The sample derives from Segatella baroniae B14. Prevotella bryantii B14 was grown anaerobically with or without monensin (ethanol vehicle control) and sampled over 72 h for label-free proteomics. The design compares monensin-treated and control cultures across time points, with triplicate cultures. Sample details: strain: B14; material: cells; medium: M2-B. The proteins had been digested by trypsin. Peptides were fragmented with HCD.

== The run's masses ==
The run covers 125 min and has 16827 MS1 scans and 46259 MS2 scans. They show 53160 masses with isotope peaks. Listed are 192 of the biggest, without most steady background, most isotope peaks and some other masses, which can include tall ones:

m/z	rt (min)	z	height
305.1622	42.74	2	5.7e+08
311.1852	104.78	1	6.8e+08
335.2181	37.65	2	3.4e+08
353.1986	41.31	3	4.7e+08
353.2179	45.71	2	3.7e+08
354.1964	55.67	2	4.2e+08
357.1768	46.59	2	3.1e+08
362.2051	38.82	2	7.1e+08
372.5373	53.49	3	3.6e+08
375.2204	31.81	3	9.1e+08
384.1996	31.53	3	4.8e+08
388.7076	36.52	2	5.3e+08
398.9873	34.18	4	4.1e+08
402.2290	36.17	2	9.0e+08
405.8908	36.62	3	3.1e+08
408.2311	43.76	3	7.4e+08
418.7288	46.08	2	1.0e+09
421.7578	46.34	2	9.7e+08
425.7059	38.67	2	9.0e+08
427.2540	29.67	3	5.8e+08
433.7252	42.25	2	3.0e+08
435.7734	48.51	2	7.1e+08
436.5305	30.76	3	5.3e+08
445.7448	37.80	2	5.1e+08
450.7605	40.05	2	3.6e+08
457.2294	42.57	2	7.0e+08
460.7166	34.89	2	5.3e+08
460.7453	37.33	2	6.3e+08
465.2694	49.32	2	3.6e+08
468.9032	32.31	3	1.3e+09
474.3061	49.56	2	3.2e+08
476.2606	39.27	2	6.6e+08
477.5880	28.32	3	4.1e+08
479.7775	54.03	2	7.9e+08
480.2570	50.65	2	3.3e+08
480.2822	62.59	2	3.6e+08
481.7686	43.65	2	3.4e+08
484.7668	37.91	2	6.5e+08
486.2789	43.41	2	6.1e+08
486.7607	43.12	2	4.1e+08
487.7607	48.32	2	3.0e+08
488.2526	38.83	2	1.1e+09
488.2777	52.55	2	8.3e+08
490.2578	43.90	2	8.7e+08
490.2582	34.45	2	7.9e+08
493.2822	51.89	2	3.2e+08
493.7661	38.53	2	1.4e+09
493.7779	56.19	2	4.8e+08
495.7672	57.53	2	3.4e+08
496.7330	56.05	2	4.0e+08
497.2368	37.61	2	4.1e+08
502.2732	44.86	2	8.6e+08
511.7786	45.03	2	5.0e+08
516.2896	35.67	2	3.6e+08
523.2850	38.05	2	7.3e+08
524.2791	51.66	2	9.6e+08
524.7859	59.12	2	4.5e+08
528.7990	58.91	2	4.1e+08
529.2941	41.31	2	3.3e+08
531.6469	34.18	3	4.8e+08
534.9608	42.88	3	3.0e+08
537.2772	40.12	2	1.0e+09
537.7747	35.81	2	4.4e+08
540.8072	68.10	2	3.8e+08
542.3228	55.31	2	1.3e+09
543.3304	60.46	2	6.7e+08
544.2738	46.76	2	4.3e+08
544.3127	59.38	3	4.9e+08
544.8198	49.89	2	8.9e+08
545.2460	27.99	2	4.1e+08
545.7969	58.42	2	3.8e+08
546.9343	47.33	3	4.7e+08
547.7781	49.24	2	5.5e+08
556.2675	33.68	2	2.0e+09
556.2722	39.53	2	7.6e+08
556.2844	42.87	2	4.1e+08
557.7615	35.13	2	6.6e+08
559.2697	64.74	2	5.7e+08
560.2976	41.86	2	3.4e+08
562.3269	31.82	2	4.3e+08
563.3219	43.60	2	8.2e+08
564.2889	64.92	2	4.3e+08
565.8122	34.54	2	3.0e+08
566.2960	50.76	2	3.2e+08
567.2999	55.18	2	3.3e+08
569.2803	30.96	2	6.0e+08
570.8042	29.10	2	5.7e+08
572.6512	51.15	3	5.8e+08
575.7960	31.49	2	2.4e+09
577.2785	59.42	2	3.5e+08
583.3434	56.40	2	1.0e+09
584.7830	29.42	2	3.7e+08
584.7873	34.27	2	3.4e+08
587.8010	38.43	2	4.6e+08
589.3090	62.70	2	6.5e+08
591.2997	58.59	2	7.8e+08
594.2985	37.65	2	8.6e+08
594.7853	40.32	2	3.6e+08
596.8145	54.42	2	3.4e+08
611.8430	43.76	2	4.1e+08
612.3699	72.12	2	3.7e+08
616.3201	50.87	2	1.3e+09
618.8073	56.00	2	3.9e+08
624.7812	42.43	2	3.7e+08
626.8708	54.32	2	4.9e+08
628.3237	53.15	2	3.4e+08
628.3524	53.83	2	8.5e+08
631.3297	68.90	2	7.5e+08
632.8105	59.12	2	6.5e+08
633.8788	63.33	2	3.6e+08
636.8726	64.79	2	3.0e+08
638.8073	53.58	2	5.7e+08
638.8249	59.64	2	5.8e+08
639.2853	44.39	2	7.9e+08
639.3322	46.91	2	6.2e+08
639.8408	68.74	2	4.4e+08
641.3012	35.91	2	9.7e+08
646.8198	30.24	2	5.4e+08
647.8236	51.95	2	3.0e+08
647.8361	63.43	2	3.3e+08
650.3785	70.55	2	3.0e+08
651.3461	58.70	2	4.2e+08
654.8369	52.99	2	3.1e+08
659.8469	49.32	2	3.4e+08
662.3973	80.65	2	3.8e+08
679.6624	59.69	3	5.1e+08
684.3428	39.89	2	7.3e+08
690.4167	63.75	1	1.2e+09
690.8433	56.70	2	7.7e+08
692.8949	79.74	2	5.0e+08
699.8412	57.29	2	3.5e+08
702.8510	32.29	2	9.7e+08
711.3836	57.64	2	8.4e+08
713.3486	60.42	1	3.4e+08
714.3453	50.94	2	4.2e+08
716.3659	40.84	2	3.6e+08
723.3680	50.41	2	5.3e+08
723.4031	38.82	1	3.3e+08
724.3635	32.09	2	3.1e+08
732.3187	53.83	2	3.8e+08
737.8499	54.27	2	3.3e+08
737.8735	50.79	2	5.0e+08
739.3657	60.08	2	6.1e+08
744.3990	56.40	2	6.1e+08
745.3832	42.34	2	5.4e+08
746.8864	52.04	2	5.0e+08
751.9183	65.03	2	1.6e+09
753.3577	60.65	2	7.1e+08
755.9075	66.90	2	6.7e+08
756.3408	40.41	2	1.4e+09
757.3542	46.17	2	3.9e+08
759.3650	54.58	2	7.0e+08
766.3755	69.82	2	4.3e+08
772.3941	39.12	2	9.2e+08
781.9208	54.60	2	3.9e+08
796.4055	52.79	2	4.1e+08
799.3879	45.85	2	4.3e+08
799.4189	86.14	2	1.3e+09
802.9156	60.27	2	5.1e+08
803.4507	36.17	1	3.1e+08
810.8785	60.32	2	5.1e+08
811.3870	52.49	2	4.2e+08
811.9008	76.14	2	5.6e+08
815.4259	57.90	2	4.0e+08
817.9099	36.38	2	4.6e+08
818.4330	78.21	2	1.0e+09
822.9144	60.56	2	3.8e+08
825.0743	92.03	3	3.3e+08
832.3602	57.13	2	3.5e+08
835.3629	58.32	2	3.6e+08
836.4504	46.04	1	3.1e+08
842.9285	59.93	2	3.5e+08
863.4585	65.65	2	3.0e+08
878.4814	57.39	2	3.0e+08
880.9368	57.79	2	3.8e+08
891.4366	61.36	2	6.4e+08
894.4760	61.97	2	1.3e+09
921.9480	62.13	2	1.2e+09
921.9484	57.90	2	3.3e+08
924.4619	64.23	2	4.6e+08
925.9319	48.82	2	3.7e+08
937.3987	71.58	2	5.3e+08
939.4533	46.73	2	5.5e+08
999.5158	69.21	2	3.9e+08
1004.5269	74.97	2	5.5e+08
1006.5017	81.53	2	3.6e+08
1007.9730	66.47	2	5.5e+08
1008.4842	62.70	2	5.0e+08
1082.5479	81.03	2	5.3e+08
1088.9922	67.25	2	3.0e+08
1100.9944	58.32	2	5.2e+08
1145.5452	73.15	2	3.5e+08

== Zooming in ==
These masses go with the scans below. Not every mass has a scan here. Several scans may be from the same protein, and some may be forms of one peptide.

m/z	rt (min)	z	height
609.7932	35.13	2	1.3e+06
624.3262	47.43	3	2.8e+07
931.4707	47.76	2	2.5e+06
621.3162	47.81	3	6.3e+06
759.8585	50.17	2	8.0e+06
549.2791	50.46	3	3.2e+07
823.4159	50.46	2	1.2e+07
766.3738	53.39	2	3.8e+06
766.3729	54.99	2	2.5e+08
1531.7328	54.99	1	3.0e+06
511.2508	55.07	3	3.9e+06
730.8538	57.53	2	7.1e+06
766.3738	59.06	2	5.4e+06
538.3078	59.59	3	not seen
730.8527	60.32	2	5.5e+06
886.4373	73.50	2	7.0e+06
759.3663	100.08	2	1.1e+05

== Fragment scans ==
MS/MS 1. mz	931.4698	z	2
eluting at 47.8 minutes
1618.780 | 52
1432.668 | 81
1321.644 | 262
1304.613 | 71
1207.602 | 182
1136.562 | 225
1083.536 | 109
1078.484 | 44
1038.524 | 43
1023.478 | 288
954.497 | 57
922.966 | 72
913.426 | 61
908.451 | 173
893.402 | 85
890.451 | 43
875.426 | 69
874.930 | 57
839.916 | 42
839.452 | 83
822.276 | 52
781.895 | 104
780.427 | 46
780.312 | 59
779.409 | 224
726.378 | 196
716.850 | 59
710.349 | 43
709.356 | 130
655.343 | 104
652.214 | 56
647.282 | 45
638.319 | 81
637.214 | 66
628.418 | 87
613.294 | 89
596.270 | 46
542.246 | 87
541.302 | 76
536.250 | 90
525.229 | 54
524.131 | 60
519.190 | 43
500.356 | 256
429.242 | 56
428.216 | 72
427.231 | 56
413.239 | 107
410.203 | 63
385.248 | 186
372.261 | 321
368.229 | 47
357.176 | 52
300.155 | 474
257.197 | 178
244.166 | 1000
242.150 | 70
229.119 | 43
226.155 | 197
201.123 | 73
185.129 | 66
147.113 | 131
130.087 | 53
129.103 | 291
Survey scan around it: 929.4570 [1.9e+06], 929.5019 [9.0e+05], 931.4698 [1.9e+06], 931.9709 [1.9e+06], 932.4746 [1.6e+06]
Annotated peaks: 244.166 y2, 300.155 b3, 372.261 y3, 129.103 y1-H2O, 1023.478 y8, 1321.644 y11, 500.356 y4, 1136.562 y9, 779.409 y6, 226.155 y2-H2O, 726.378 b7, 385.248 a4, 1207.602 y10, 257.197 int(KK), 908.451 y7, 147.113 y1, 709.356 b7-NH3, 1083.536 b10, 413.239 b4, 781.895 y13^2, 655.343 b6, 536.250 int(C[+47.9847]QKK), 628.418 y5, 1432.668 y12-NH3, 638.319 b6-NH3, 541.302 b5, 201.123 int(DL-CO), 428.216 int(ADLQ), 922.966 prec-NH3^2, 1304.613 y11-NH3, 242.150 int(LQ), 875.426 y15^2+i, 185.129 b2, 524.131 int(DEC[+47.9847]Q), 874.930 y15^2, 954.497 b9, 427.231 int(LQNA), 130.087 y1-NH3, 357.176 int(DLQ), 1618.780 b14, 229.119 int(DL)
Call: IADLQNALDEC[+47.9847]QKKPK
Confidence: good
Protein: Putative immunoreactive 43 kDa antigen PG32 (PBR_2501, D8DZE1, Segatella baroniae)

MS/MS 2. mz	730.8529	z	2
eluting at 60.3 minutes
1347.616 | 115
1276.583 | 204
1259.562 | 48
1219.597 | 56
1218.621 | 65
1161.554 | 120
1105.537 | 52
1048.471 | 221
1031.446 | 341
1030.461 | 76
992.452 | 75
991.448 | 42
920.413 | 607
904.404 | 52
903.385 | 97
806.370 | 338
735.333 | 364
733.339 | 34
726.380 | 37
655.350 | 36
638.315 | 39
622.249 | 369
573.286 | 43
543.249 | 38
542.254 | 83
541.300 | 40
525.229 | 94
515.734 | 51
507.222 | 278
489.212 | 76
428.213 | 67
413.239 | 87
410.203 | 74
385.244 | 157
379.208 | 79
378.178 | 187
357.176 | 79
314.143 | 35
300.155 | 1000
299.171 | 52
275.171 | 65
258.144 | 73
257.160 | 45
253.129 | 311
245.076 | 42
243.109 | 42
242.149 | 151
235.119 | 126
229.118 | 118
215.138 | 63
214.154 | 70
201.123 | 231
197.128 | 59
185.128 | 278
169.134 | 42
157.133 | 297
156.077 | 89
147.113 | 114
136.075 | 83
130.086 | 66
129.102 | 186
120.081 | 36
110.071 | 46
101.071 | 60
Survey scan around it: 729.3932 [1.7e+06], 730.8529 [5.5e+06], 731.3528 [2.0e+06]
Against scan 1, this peptide measures about 401.23 Da lighter. Recurring here: scan 1's b2, b3, b4, b5, b7 and y1. Shifted by that mass: scan 1's y6 to 378.178 (y3 here), y7 to 507.222 (y4 here), y8 to 622.249 (y5 here), y9 to 735.333 (y6 here), y10 to 806.370 (y7 here).
Annotated peaks: 300.155 b3, 920.413 y8, 622.249 y5, 735.333 y6, 1031.446 y9-NH3, 806.370 y7, 157.133 a2, 185.128 b2, 507.222 y4, 201.123 int(DL-CO), 1048.471 y9, 1276.583 y11, 378.178 y3, 129.102 y1-H2O, 385.244 a4, 242.149 int(LQ), 1161.554 y10, 229.118 int(DL), 1347.616 y12, 147.113 y1, 903.385 y8-NH3, 413.239 b4, 357.176 int(DLQ), 489.212 y4-H2O, 1030.461 y9-H2O, 258.144 y2-NH3, 214.154 int(LQ-CO), 428.213 int(ADLQ), 130.086 y1-NH3, 275.171 y2, 101.071 immonium Q, 299.171 int(NAL), 515.734 y9-H2O^2, 1259.562 y11-NH3, 257.160 y2-H2O, 243.109 int(QN), 245.076 int(DE), 541.300 b5, 638.315 b6-NH3, 726.380 b7, 314.143 int(QNA)
Call: IADLQNALDECQK
Confidence: firm
Protein: Putative immunoreactive 43 kDa antigen PG32 (PBR_2501, D8DZE1, Segatella baroniae)

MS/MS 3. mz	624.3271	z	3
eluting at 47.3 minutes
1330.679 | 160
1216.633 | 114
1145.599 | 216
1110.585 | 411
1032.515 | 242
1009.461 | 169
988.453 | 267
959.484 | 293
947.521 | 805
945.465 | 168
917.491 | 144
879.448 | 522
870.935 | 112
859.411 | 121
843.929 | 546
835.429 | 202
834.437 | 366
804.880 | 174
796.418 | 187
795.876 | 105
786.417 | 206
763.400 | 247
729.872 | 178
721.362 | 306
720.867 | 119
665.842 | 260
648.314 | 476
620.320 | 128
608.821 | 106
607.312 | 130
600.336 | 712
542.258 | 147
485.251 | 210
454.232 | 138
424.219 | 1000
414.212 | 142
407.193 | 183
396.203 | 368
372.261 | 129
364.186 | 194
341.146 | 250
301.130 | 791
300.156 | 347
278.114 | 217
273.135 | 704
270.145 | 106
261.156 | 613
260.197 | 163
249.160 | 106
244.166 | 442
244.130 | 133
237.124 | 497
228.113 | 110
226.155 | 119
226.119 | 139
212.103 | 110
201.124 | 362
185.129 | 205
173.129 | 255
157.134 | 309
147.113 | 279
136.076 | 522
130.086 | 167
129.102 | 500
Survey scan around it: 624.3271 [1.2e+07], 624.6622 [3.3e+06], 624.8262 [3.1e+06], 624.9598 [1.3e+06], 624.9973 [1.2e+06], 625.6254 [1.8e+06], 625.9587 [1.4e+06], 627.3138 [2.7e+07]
Compared with scan 1, this peptide measures about 9.03 Da heavier. Recurring here: that scan's b2, b3, y1, y2 and y3. Shifted by that mass: scan 1's y7 to 917.491, y8 to 1032.515, y9 to 1145.599, y10 to 1216.633, y11 to 1330.679.
Annotated peaks: 843.929 y14^2, 879.448 y15^2, 129.102 y1-H2O, 244.166 y2, 300.156 b3, 157.134 a2, 721.362 y12-NH3^2, 147.113 y1, 665.842 y11^2, 1032.515 y8, 1145.599 y9, 786.417 y13^2, 185.129 b2, 729.872 y12^2, 130.086 y1-NH3, 1330.679 y11, 917.491 y7, 372.261 y3, 720.867 y12-H2O^2, 226.155 y2-H2O, 1216.633 y10, 870.935 y15-NH3^2, 608.821 y10^2
Call: IADLQNALDEC[+57.0215]QKKPK
Confidence: firm
Protein: Putative immunoreactive 43 kDa antigen PG32 (PBR_2501, D8DZE1, Segatella baroniae)

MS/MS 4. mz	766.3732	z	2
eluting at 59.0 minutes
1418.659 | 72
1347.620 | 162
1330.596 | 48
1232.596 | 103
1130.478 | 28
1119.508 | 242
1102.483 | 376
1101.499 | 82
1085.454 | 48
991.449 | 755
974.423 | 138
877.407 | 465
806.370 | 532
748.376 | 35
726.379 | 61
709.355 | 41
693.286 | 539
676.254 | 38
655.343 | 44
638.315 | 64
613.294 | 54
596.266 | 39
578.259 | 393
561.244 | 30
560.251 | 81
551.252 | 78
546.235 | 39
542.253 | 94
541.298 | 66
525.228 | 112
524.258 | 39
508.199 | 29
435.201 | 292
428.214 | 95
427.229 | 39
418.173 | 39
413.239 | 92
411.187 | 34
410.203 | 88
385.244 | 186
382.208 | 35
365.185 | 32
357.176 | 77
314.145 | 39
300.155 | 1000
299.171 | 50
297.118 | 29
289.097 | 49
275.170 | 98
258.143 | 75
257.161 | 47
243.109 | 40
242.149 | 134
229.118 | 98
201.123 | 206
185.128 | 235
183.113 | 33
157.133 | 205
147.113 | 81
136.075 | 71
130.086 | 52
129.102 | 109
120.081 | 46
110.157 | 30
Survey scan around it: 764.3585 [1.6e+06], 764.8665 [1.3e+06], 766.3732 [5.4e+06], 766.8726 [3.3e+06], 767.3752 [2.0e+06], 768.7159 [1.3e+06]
Relative to scan 2, the neutral mass is about 71.04 Da heavier. Recurring here: scan 2's b2, b3, b4, b5, b7, y1 and y2. Moved by the same mass: that scan's y4 to 578.259, y5 to 693.286, y6 to 806.370, y7 to 877.407, y8 to 991.449.
Annotated peaks: 300.155 b3, 991.449 y8, 693.286 y5, 806.370 y6, 877.407 y7, 578.259 y4, 1102.483 y9-NH3, 435.201 y3, 1119.508 y9, 185.128 b2, 201.123 int(DL-CO), 157.133 a2, 385.244 a4, 1347.620 y11, 974.423 y8-NH3, 242.149 int(LQ), 129.102 y1-H2O, 1232.596 y10, 275.170 y2, 229.118 int(DL), 428.214 int(ADLQ), 413.239 b4, 1101.499 y9-H2O, 147.113 y1, 560.251 y4-H2O, 551.252 y9-H2O^2, 357.176 int(DLQ), 258.143 y2-NH3, 1418.659 y12, 541.298 b5, 638.315 b6-NH3, 726.379 b7, 130.086 y1-NH3, 299.171 int(NAL), 289.097 int(C[+57.0215]Q), 1330.596 y11-NH3, 257.161 y2-H2O, 655.343 b6, 709.355 b7-NH3, 243.109 int(QN), 427.229 int(LQNA), 314.145 int(QNA), 418.173 y3-NH3, 676.254 y5-NH3
Call: IADLQNALDE[+14.0157]C[+57.0215]QK
Confidence: good
Protein: Putative immunoreactive 43 kDa antigen PG32 (PBR_2501, D8DZE1, Segatella baroniae)

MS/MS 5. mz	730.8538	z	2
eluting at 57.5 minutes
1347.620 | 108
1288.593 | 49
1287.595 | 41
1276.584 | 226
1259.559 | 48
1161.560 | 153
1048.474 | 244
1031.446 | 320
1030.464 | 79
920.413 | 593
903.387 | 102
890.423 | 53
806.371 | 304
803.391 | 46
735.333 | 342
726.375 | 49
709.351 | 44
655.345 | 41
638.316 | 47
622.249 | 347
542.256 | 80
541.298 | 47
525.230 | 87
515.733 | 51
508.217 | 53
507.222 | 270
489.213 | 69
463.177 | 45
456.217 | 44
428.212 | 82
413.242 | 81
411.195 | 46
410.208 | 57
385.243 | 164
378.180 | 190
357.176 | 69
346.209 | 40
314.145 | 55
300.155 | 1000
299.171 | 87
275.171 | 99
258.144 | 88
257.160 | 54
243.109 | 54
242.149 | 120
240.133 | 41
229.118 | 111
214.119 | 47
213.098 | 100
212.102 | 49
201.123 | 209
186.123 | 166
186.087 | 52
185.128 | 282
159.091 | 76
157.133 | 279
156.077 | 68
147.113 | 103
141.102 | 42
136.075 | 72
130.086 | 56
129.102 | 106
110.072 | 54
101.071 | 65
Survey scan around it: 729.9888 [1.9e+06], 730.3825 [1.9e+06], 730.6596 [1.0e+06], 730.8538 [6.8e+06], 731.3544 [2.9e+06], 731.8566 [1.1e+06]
The same precursor as scan 2, but 3 min earlier. The peaks in common include that scan's y5, y6, y7, y8, y9, y10, y11 and y12.
Annotated peaks: 300.155 b3, 920.413 y8, 622.249 y5, 735.333 y6, 1031.446 y9-NH3, 806.371 y7, 185.128 b2, 157.133 a2, 507.222 y4, 1048.474 y9, 1276.584 y11, 201.123 int(DL-CO), 378.180 y3, 385.243 a4, 1161.560 y10, 242.149 int(LQ), 229.118 int(DL), 1347.620 y12, 129.102 y1-H2O, 147.113 y1, 903.387 y8-NH3, 275.171 y2, 258.144 y2-NH3, 299.171 int(NAL), 428.212 int(ADLQ), 413.242 b4, 1030.464 y9-H2O, 489.213 y4-H2O, 357.176 int(DLQ), 101.071 immonium Q, 130.086 y1-NH3, 314.145 int(QNA), 243.109 int(QN), 257.160 y2-H2O, 186.087 int(NA), 515.733 y9-H2O^2, 726.375 b7, 1259.559 y11-NH3, 541.298 b5, 638.316 b6-NH3, 709.351 b7-NH3, 655.345 b6
Call: IADLQNALDECQK
Confidence: firm
Protein: Putative immunoreactive 43 kDa antigen PG32 (PBR_2501, D8DZE1, Segatella baroniae)

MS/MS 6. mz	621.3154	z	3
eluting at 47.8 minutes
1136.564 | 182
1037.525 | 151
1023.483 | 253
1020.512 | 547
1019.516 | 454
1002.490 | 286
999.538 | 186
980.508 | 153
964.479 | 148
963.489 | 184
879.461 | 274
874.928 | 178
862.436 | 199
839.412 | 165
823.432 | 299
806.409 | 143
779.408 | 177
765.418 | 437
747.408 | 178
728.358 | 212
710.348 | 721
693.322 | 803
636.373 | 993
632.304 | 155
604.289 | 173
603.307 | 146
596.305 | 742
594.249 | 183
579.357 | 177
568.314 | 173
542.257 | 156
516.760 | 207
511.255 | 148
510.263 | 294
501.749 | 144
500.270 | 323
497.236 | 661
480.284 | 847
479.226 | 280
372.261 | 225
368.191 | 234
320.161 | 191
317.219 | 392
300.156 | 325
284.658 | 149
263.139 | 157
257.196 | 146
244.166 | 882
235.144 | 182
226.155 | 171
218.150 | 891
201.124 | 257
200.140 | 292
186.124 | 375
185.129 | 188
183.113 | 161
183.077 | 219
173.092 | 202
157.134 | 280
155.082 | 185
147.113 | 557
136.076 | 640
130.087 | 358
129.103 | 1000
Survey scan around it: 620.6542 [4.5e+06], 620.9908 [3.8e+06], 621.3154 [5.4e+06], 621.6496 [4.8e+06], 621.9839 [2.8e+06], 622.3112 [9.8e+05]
The same neutral mass as scan 1, in a different charge state and at about the same time. Shared peaks include that scan's b3, y1, y2, y3, y6, y8, y9 and y15^2.
Annotated peaks: 129.103 y1-H2O, 244.166 y2, 147.113 y1, 130.087 y1-NH3, 300.156 b3, 157.134 a2, 1023.483 y8, 372.261 y3, 185.129 b2, 1136.564 y9, 874.928 y15^2, 779.408 y6, 226.155 y2-H2O, 839.412 y14^2
Call: IADLQNALDEC[+47.9847]QKKPK
Confidence: good
Protein: Putative immunoreactive 43 kDa antigen PG32 (PBR_2501, D8DZE1, Segatella baroniae)

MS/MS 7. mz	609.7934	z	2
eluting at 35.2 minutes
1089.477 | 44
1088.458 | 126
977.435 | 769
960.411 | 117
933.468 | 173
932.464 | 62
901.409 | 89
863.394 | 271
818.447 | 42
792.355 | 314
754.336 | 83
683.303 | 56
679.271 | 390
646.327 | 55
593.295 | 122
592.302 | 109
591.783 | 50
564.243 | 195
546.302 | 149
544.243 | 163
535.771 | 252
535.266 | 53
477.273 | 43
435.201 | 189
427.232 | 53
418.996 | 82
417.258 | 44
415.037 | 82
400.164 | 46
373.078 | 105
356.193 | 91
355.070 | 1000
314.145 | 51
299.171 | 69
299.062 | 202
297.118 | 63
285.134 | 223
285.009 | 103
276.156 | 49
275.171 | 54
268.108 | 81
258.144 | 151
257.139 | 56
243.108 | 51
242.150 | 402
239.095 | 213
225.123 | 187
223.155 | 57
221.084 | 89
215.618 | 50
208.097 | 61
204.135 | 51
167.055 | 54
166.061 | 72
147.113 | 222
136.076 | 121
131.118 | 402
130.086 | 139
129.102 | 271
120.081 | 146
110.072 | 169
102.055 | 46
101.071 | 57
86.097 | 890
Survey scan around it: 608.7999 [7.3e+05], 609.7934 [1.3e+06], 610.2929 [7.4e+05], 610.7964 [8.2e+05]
Against scan 2, the neutral mass is about 242.12 Da lighter. Shared peaks include that scan's y1 and y2. Moved by the same mass: that scan's y7 to 564.243 (y4 here).
Annotated peaks: 86.097 immonium L/I, 977.435 y8, 242.150 b2, 679.271 y5, 792.355 y6, 863.394 y7, 129.102 y1-H2O, 147.113 y1, 564.243 y4, 435.201 y3, 225.123 b2-NH3, 544.243 y9-H2O^2, 258.144 y2-NH3, 130.086 y1-NH3, 1088.458 y9-NH3, 960.411 y8-NH3, 356.193 b3, 299.171 int(NAL), 101.071 immonium Q, 275.171 y2, 427.232 b4, 243.108 int(QN), 314.145 int(QNA), 102.055 immonium E
Call: LQNALDEC[+57.0215]QK
Confidence: firm
Protein: Putative immunoreactive 43 kDa antigen PG32 (PBR_2501, D8DZE1, Segatella baroniae)

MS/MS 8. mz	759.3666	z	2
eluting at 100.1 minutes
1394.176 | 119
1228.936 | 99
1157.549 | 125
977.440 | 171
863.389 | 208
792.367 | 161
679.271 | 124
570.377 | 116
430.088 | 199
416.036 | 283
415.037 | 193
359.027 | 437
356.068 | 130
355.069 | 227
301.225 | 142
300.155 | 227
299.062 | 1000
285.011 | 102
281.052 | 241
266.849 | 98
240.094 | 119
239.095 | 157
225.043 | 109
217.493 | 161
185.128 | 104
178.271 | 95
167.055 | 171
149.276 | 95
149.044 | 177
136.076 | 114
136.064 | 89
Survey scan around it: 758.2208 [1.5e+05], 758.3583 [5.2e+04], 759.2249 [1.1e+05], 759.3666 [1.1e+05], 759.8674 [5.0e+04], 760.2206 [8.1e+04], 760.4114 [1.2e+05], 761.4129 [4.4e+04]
Relative to scan 5, the neutral mass is about 57.03 Da heavier. Shared peaks include scan 5's b2 and b3. Moved by the same mass: that scan's y5 to 679.271, y6 to 792.367, y7 to 863.389, y8 to 977.440.
Annotated peaks: 300.155 b3, 863.389 y7, 977.440 y8, 792.367 y6, 679.271 y5, 185.128 b2
Call: IADLQNALDEC[+57.0215]QK
Confidence: firm
Protein: Putative immunoreactive 43 kDa antigen PG32 (PBR_2501, D8DZE1, Segatella baroniae)

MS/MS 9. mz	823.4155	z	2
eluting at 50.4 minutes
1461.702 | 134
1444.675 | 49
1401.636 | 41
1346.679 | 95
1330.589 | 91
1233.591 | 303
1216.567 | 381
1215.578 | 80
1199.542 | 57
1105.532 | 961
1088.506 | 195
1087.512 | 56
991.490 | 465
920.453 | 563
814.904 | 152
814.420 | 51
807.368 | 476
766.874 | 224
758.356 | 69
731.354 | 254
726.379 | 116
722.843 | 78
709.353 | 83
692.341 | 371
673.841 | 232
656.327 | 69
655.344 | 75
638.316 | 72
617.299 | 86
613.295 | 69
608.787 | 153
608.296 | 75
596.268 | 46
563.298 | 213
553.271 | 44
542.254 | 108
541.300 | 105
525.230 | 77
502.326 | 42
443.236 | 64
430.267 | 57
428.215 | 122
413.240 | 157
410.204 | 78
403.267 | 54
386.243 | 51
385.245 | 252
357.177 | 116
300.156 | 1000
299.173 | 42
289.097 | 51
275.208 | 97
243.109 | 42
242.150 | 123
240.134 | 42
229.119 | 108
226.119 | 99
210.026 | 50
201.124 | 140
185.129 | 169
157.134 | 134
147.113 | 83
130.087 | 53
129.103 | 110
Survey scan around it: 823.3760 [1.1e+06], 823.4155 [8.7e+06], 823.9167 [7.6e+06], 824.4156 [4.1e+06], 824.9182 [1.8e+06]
Against scan 8, the neutral mass is about 128.10 Da heavier. Shared peaks include scan 8's b2 and b3. Shifted by that mass: that scan's y5 to 807.368 (y6 here), y6 to 920.453 (y7 here), y7 to 991.490 (y8 here), y8 to 1105.532 (y9 here).
Annotated peaks: 300.156 b3, 1105.532 y9, 920.453 y7, 807.368 y6, 991.490 y8, 1216.567 y10-NH3, 692.341 y5, 1233.591 y10, 731.354 y12^2, 385.245 a4, 673.841 y11^2, 766.874 y13^2, 563.298 y4, 1088.506 y9-NH3, 185.129 b2, 413.240 b4, 608.787 y10-NH3^2, 814.904 prec-NH3^2, 201.124 int(DL-CO), 1461.702 y12, 157.134 a2, 242.150 int(LQ), 428.215 int(ADLQ), 357.177 int(DLQ), 726.379 b7, 129.103 y1-H2O, 229.119 int(DL), 541.300 b5, 275.208 y2, 1346.679 y11, 617.299 y10^2, 709.353 b7-NH3, 147.113 y1, 1215.578 y10-H2O, 722.843 y12-NH3^2, 655.344 b6, 608.296 y10-H2O^2, 638.316 b6-NH3, 758.356 y13-NH3^2, 1087.512 y9-H2O, 403.267 y3, 130.087 y1-NH3, 289.097 int(C[+57.0215]Q), 386.243 y3-NH3, 1444.675 y12-NH3, 553.271 y9^2, 299.173 int(NAL), 243.109 int(QN)
Call: IADLQNALDEC[+57.0215]QKK
Confidence: firm
Protein: Putative immunoreactive 43 kDa antigen PG32 (PBR_2501, D8DZE1, Segatella baroniae)

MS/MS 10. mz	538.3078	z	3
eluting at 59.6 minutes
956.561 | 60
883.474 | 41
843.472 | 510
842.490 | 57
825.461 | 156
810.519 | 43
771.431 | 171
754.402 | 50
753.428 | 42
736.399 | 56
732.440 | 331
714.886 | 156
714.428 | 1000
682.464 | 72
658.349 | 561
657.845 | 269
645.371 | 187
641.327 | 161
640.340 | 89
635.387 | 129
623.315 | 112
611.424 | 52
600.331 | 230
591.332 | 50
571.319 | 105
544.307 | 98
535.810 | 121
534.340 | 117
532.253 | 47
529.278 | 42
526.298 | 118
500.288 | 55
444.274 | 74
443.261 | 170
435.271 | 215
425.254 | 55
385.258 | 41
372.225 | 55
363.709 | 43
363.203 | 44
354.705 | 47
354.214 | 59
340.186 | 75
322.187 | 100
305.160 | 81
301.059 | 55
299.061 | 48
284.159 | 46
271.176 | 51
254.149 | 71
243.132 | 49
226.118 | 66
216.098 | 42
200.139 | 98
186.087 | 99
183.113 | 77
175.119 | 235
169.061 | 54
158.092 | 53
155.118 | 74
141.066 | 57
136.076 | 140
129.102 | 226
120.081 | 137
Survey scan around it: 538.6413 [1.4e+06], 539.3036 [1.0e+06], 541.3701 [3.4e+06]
Annotated peaks: none
Call: no confident match

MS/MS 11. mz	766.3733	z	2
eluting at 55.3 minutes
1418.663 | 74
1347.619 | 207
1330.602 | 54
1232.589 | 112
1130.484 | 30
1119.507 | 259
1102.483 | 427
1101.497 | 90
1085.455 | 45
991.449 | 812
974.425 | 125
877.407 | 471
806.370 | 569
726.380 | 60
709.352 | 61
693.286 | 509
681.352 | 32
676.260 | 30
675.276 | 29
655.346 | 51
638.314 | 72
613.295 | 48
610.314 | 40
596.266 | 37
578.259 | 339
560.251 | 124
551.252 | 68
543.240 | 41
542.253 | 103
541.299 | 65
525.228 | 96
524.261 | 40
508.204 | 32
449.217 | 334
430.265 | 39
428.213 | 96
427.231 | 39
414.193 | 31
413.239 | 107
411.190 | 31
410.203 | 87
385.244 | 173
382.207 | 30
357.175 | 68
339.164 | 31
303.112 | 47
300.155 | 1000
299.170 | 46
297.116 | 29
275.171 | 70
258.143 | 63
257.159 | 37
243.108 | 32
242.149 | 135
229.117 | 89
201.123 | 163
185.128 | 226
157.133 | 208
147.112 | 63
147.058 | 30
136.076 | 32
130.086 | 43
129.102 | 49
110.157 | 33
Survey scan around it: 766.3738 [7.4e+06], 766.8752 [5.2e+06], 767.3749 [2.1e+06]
Compared with scan 8, the neutral mass is about 14.01 Da heavier. The peaks in common include scan 8's b2 and b3. Shifted by that mass: scan 8's y5 to 693.286, y6 to 806.370, y7 to 877.407, y8 to 991.449.
Annotated peaks: 300.155 b3, 991.449 y8, 806.370 y6, 693.286 y5, 877.407 y7, 1102.483 y9-NH3, 578.259 y4, 449.217 y3, 1119.507 y9, 185.128 b2, 157.133 a2, 1347.619 y11, 385.244 a4, 201.123 int(DL-CO), 242.149 int(LQ), 974.425 y8-NH3, 560.251 y4-H2O, 1232.589 y10, 413.239 b4, 428.213 int(ADLQ), 1101.497 y9-H2O, 229.117 int(DL), 1418.663 y12, 638.314 b6-NH3, 275.171 y2, 357.175 int(DLQ), 551.252 y9-H2O^2, 541.299 b5, 258.143 y2-NH3, 147.112 y1, 709.352 b7-NH3, 726.380 b7, 1330.602 y11-NH3, 655.346 b6, 129.102 y1-H2O, 303.112 int(C[+71.0371]Q), 299.170 int(NAL), 130.086 y1-NH3, 427.231 int(LQNA), 257.159 y2-H2O, 243.108 int(QN), 676.260 y5-NH3, 675.276 y5-H2O
Call: IADLQNALDEC[+71.0371]QK
Confidence: good
Protein: Putative immunoreactive 43 kDa antigen PG32 (PBR_2501, D8DZE1, Segatella baroniae)

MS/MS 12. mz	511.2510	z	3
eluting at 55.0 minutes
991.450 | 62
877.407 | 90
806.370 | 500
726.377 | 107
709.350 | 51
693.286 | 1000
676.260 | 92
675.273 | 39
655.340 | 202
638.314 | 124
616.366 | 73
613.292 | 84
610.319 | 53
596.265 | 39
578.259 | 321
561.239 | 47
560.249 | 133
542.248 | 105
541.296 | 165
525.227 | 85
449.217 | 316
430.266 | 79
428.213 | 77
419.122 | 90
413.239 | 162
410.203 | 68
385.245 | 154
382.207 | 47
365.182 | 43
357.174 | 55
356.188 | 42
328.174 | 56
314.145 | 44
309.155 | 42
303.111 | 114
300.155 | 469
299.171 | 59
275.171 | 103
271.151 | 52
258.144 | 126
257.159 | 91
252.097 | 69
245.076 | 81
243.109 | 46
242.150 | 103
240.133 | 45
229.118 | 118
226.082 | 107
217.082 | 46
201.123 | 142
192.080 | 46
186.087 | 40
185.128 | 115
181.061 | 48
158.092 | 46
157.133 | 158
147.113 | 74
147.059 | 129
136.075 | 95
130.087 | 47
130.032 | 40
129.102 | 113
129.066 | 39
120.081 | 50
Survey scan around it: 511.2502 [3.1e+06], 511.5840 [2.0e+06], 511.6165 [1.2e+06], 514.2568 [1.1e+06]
Same neutral mass as scan 11, at another charge and at about the same time. The peaks in common include that scan's y1, y2, y3, y4, y5, y6, y7 and y8.
Annotated peaks: 693.286 y5, 806.370 y6, 300.155 b3, 578.259 y4, 449.217 y3, 655.340 b6, 541.296 b5, 413.239 b4, 157.133 a2, 385.245 a4, 201.123 int(DL-CO), 560.249 y4-H2O, 258.144 y2-NH3, 638.314 b6-NH3, 229.118 int(DL), 185.128 b2, 303.111 int(C[+71.0371]Q), 129.102 y1-H2O, 726.377 b7, 242.150 int(LQ), 275.171 y2, 676.260 y5-NH3, 257.159 y2-H2O, 877.407 y7, 419.122 int(DEC[+71.0371]), 245.076 int(DE), 428.213 int(ADLQ), 147.113 y1, 991.450 y8, 299.171 int(NAL), 357.174 int(DLQ), 709.350 b7-NH3, 130.087 y1-NH3, 158.092 int(NA-CO), 243.109 int(QN), 217.082 int(DE-CO), 314.145 int(QNA), 186.087 int(NA), 675.273 y5-H2O
Call: IADLQNALDEC[+71.0371]QK
Confidence: good
Protein: Putative immunoreactive 43 kDa antigen PG32 (PBR_2501, D8DZE1, Segatella baroniae)

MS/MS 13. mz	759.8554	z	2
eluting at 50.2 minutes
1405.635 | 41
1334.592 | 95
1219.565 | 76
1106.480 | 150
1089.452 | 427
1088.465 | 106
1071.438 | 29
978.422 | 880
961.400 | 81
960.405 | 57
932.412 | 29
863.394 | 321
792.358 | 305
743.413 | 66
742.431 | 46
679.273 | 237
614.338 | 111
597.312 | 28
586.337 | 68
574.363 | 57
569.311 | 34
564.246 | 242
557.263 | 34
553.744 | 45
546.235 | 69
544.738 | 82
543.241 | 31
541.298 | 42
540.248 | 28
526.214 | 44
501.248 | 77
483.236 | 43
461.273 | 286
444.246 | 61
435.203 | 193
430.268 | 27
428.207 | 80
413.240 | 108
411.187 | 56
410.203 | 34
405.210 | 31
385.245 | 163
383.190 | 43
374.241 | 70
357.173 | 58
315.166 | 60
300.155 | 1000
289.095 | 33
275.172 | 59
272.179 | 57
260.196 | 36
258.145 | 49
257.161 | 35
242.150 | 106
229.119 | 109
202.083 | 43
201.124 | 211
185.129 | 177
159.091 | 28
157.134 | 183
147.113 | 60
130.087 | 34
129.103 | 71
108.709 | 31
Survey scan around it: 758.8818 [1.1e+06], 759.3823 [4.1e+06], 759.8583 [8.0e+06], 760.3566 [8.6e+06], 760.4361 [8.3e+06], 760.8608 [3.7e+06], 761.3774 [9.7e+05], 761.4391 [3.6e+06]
Relative to scan 8, the neutral mass is about 0.98 Da heavier. The peaks in common include that scan's b2, b3, y5, y6 and y7. Moved by the same mass: that scan's y8 to 978.422.
Annotated peaks: 300.155 b3, 978.422 y8, 1089.452 y9-NH3, 863.394 y7, 792.358 y6, 564.246 y4, 679.273 y5, 201.124 int(DL-CO), 435.203 y3, 157.134 a2, 185.129 b2, 385.245 a4, 1106.480 y9, 229.119 int(DL), 413.240 b4, 242.150 int(LQ), 1088.465 y9-H2O, 1334.592 y11, 544.738 y9-H2O^2, 961.400 y8-NH3, 1219.565 y10, 129.103 y1-H2O, 546.235 y4-H2O, 147.113 y1, 275.172 y2, 960.405 y8-H2O, 258.145 y2-NH3, 553.744 y9^2, 541.298 b5, 1405.635 y12, 257.161 y2-H2O, 130.087 y1-NH3, 289.095 int(C[+57.0215]Q)
Call: IADLQN[+0.9840]ALDEC[+57.0215]QK
Confidence: firm
Protein: Putative immunoreactive 43 kDa antigen PG32 (PBR_2501, D8DZE1, Segatella baroniae)

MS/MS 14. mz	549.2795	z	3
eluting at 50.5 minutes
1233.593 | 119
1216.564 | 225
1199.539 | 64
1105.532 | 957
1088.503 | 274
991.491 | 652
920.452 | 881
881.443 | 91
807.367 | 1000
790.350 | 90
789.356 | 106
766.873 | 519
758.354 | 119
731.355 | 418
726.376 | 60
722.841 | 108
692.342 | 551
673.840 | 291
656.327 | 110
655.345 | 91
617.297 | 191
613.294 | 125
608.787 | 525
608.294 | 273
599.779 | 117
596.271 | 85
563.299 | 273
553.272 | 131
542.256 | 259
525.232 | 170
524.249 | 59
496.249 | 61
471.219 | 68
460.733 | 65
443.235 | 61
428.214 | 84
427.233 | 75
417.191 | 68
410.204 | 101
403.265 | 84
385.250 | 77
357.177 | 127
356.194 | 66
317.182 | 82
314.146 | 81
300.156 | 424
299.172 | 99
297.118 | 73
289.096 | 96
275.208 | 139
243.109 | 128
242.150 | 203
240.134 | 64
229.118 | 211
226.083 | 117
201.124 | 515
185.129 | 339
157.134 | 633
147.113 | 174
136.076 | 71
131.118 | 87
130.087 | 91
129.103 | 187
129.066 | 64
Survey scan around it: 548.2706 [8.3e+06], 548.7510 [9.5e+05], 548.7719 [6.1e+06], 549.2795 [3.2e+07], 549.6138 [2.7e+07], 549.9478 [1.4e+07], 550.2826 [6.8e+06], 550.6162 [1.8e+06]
Same neutral mass as scan 9, at another charge and at about the same time. The peaks in common include scan 9's y8, y9, y9^2, y10, y10^2, y11^2, y12^2 and y13^2.
Annotated peaks: 807.367 y6, 1105.532 y9, 920.452 y7, 991.491 y8, 157.134 a2, 692.342 y5, 608.787 y10-NH3^2, 766.873 y13^2, 201.124 int(DL-CO), 300.156 b3, 731.355 y12^2, 185.129 b2, 673.840 y11^2, 1088.503 y9-NH3, 608.294 y10-H2O^2, 563.299 y4, 1216.564 y10-NH3, 229.118 int(DL), 242.150 int(LQ), 617.297 y10^2, 129.103 y1-H2O, 147.113 y1, 275.208 y2, 553.272 y9^2, 243.109 int(QN), 357.177 int(DLQ), 758.354 y13-NH3^2, 1233.593 y10, 722.841 y12-NH3^2, 789.356 y6-H2O, 299.172 int(NAL), 289.096 int(C[+57.0215]Q), 130.087 y1-NH3, 655.345 b6, 403.265 y3, 428.214 int(ADLQ), 314.146 int(QNA), 427.233 int(LQNA), 417.191 int(C[+57.0215]QK), 471.219 int(DLQN), 356.194 int(LQN), 460.733 y7^2, 496.249 y8^2, 726.376 b7
Call: IADLQNALDEC[+57.0215]QKK
Confidence: firm
Protein: Putative immunoreactive 43 kDa antigen PG32 (PBR_2501, D8DZE1, Segatella baroniae)

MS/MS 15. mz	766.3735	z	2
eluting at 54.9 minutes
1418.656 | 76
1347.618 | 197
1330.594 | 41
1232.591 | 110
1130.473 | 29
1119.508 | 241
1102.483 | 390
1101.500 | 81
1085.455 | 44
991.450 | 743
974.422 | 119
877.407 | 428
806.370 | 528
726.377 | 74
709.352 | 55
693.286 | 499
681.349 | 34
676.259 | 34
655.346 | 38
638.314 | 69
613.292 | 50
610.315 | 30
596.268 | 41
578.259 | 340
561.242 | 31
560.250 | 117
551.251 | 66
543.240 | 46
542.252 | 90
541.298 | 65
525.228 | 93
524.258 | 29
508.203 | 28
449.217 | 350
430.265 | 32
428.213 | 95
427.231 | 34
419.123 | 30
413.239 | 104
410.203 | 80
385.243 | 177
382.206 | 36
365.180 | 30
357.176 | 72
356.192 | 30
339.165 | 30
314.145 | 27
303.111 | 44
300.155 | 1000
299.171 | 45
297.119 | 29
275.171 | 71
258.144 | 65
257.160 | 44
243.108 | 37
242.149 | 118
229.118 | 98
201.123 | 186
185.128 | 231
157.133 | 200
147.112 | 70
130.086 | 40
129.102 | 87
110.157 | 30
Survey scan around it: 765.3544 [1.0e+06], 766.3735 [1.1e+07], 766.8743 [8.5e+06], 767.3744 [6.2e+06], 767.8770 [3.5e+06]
The same precursor as scan 11 and at about the same time. Recurring here: scan 11's y5, y6, y7, y8, y9, y10, y11 and y12.
Annotated peaks: 300.155 b3, 991.450 y8, 806.370 y6, 693.286 y5, 877.407 y7, 1102.483 y9-NH3, 449.217 y3, 578.259 y4, 1119.508 y9, 185.128 b2, 157.133 a2, 1347.618 y11, 201.123 int(DL-CO), 385.243 a4, 974.422 y8-NH3, 242.149 int(LQ), 560.250 y4-H2O, 1232.591 y10, 413.239 b4, 229.118 int(DL), 428.213 int(ADLQ), 129.102 y1-H2O, 1101.500 y9-H2O, 1418.656 y12, 726.377 b7, 357.176 int(DLQ), 275.171 y2, 147.112 y1, 638.314 b6-NH3, 551.251 y9-H2O^2, 258.144 y2-NH3, 541.298 b5, 709.352 b7-NH3, 299.171 int(NAL), 303.111 int(C[+71.0371]Q), 257.160 y2-H2O, 1330.594 y11-NH3, 130.086 y1-NH3, 655.346 b6, 243.108 int(QN), 427.231 int(LQNA), 676.259 y5-NH3, 356.192 int(LQN), 419.123 int(DEC[+71.0371]), 314.145 int(QNA)
Call: IADLQNALDEC[+71.0371]QK
Confidence: good
Protein: Putative immunoreactive 43 kDa antigen PG32 (PBR_2501, D8DZE1, Segatella baroniae)

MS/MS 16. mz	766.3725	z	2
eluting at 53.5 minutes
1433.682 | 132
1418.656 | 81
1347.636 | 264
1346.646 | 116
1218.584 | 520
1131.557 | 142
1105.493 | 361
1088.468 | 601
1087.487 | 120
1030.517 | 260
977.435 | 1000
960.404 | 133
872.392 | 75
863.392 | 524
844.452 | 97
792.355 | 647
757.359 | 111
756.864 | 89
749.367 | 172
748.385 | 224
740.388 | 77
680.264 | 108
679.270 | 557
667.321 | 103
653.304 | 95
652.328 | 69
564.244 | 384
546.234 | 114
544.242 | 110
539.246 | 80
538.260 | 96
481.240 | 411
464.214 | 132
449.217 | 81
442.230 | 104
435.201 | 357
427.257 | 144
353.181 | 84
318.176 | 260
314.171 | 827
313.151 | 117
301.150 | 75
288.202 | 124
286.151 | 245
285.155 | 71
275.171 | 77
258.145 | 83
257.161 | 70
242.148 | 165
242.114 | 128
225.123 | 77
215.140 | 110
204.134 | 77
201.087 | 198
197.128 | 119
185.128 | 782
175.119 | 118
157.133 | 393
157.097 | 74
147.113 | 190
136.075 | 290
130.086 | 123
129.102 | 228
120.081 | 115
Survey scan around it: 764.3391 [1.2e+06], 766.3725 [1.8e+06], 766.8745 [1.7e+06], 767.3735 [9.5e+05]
Annotated peaks: none
Call: unassigned

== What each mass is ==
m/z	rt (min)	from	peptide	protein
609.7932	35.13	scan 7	LQNALDEC[+57.0215]QK	Putative immunoreactive 43 kDa antigen PG32 (D8DZE1)
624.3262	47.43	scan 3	IADLQNALDEC[+57.0215]QKKPK	Putative immunoreactive 43 kDa antigen PG32 (D8DZE1)
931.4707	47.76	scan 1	IADLQNALDEC[+47.9847]QKKPK	Putative immunoreactive 43 kDa antigen PG32 (D8DZE1)
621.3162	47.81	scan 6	IADLQNALDEC[+47.9847]QKKPK	Putative immunoreactive 43 kDa antigen PG32 (D8DZE1)
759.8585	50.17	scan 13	IADLQN[+0.9840]ALDEC[+57.0215]QK	Putative immunoreactive 43 kDa antigen PG32 (D8DZE1)
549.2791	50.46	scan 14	IADLQNALDEC[+57.0215]QKK	Putative immunoreactive 43 kDa antigen PG32 (D8DZE1)
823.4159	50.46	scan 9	IADLQNALDEC[+57.0215]QKK	Putative immunoreactive 43 kDa antigen PG32 (D8DZE1)
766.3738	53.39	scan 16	unlabelled	-
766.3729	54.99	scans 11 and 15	IADLQNALDEC[+71.0371]QK	Putative immunoreactive 43 kDa antigen PG32 (D8DZE1)
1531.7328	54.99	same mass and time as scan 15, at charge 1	IADLQNALDEC[+71.0371]QK	Putative immunoreactive 43 kDa antigen PG32 (D8DZE1)
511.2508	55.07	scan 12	IADLQNALDEC[+71.0371]QK	Putative immunoreactive 43 kDa antigen PG32 (D8DZE1)
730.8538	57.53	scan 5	IADLQNALDECQK	Putative immunoreactive 43 kDa antigen PG32 (D8DZE1)
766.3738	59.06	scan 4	IADLQNALDE[+14.0157]C[+57.0215]QK	Putative immunoreactive 43 kDa antigen PG32 (D8DZE1)
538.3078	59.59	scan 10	unlabelled	-
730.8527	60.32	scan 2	IADLQNALDECQK	Putative immunoreactive 43 kDa antigen PG32 (D8DZE1)
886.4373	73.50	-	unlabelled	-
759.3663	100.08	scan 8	IADLQNALDEC[+57.0215]QK	Putative immunoreactive 43 kDa antigen PG32 (D8DZE1)

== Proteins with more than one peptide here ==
- Scans 1, 2, 3, 4, 5, 6, 7, 8, 9, 11, 12, 13, 14 and 15: 4 peptides of Putative immunoreactive 43 kDa antigen PG32 (PBR_2501, D8DZE1, Segatella baroniae). These scans cover residues 249-264 of its 378 residues.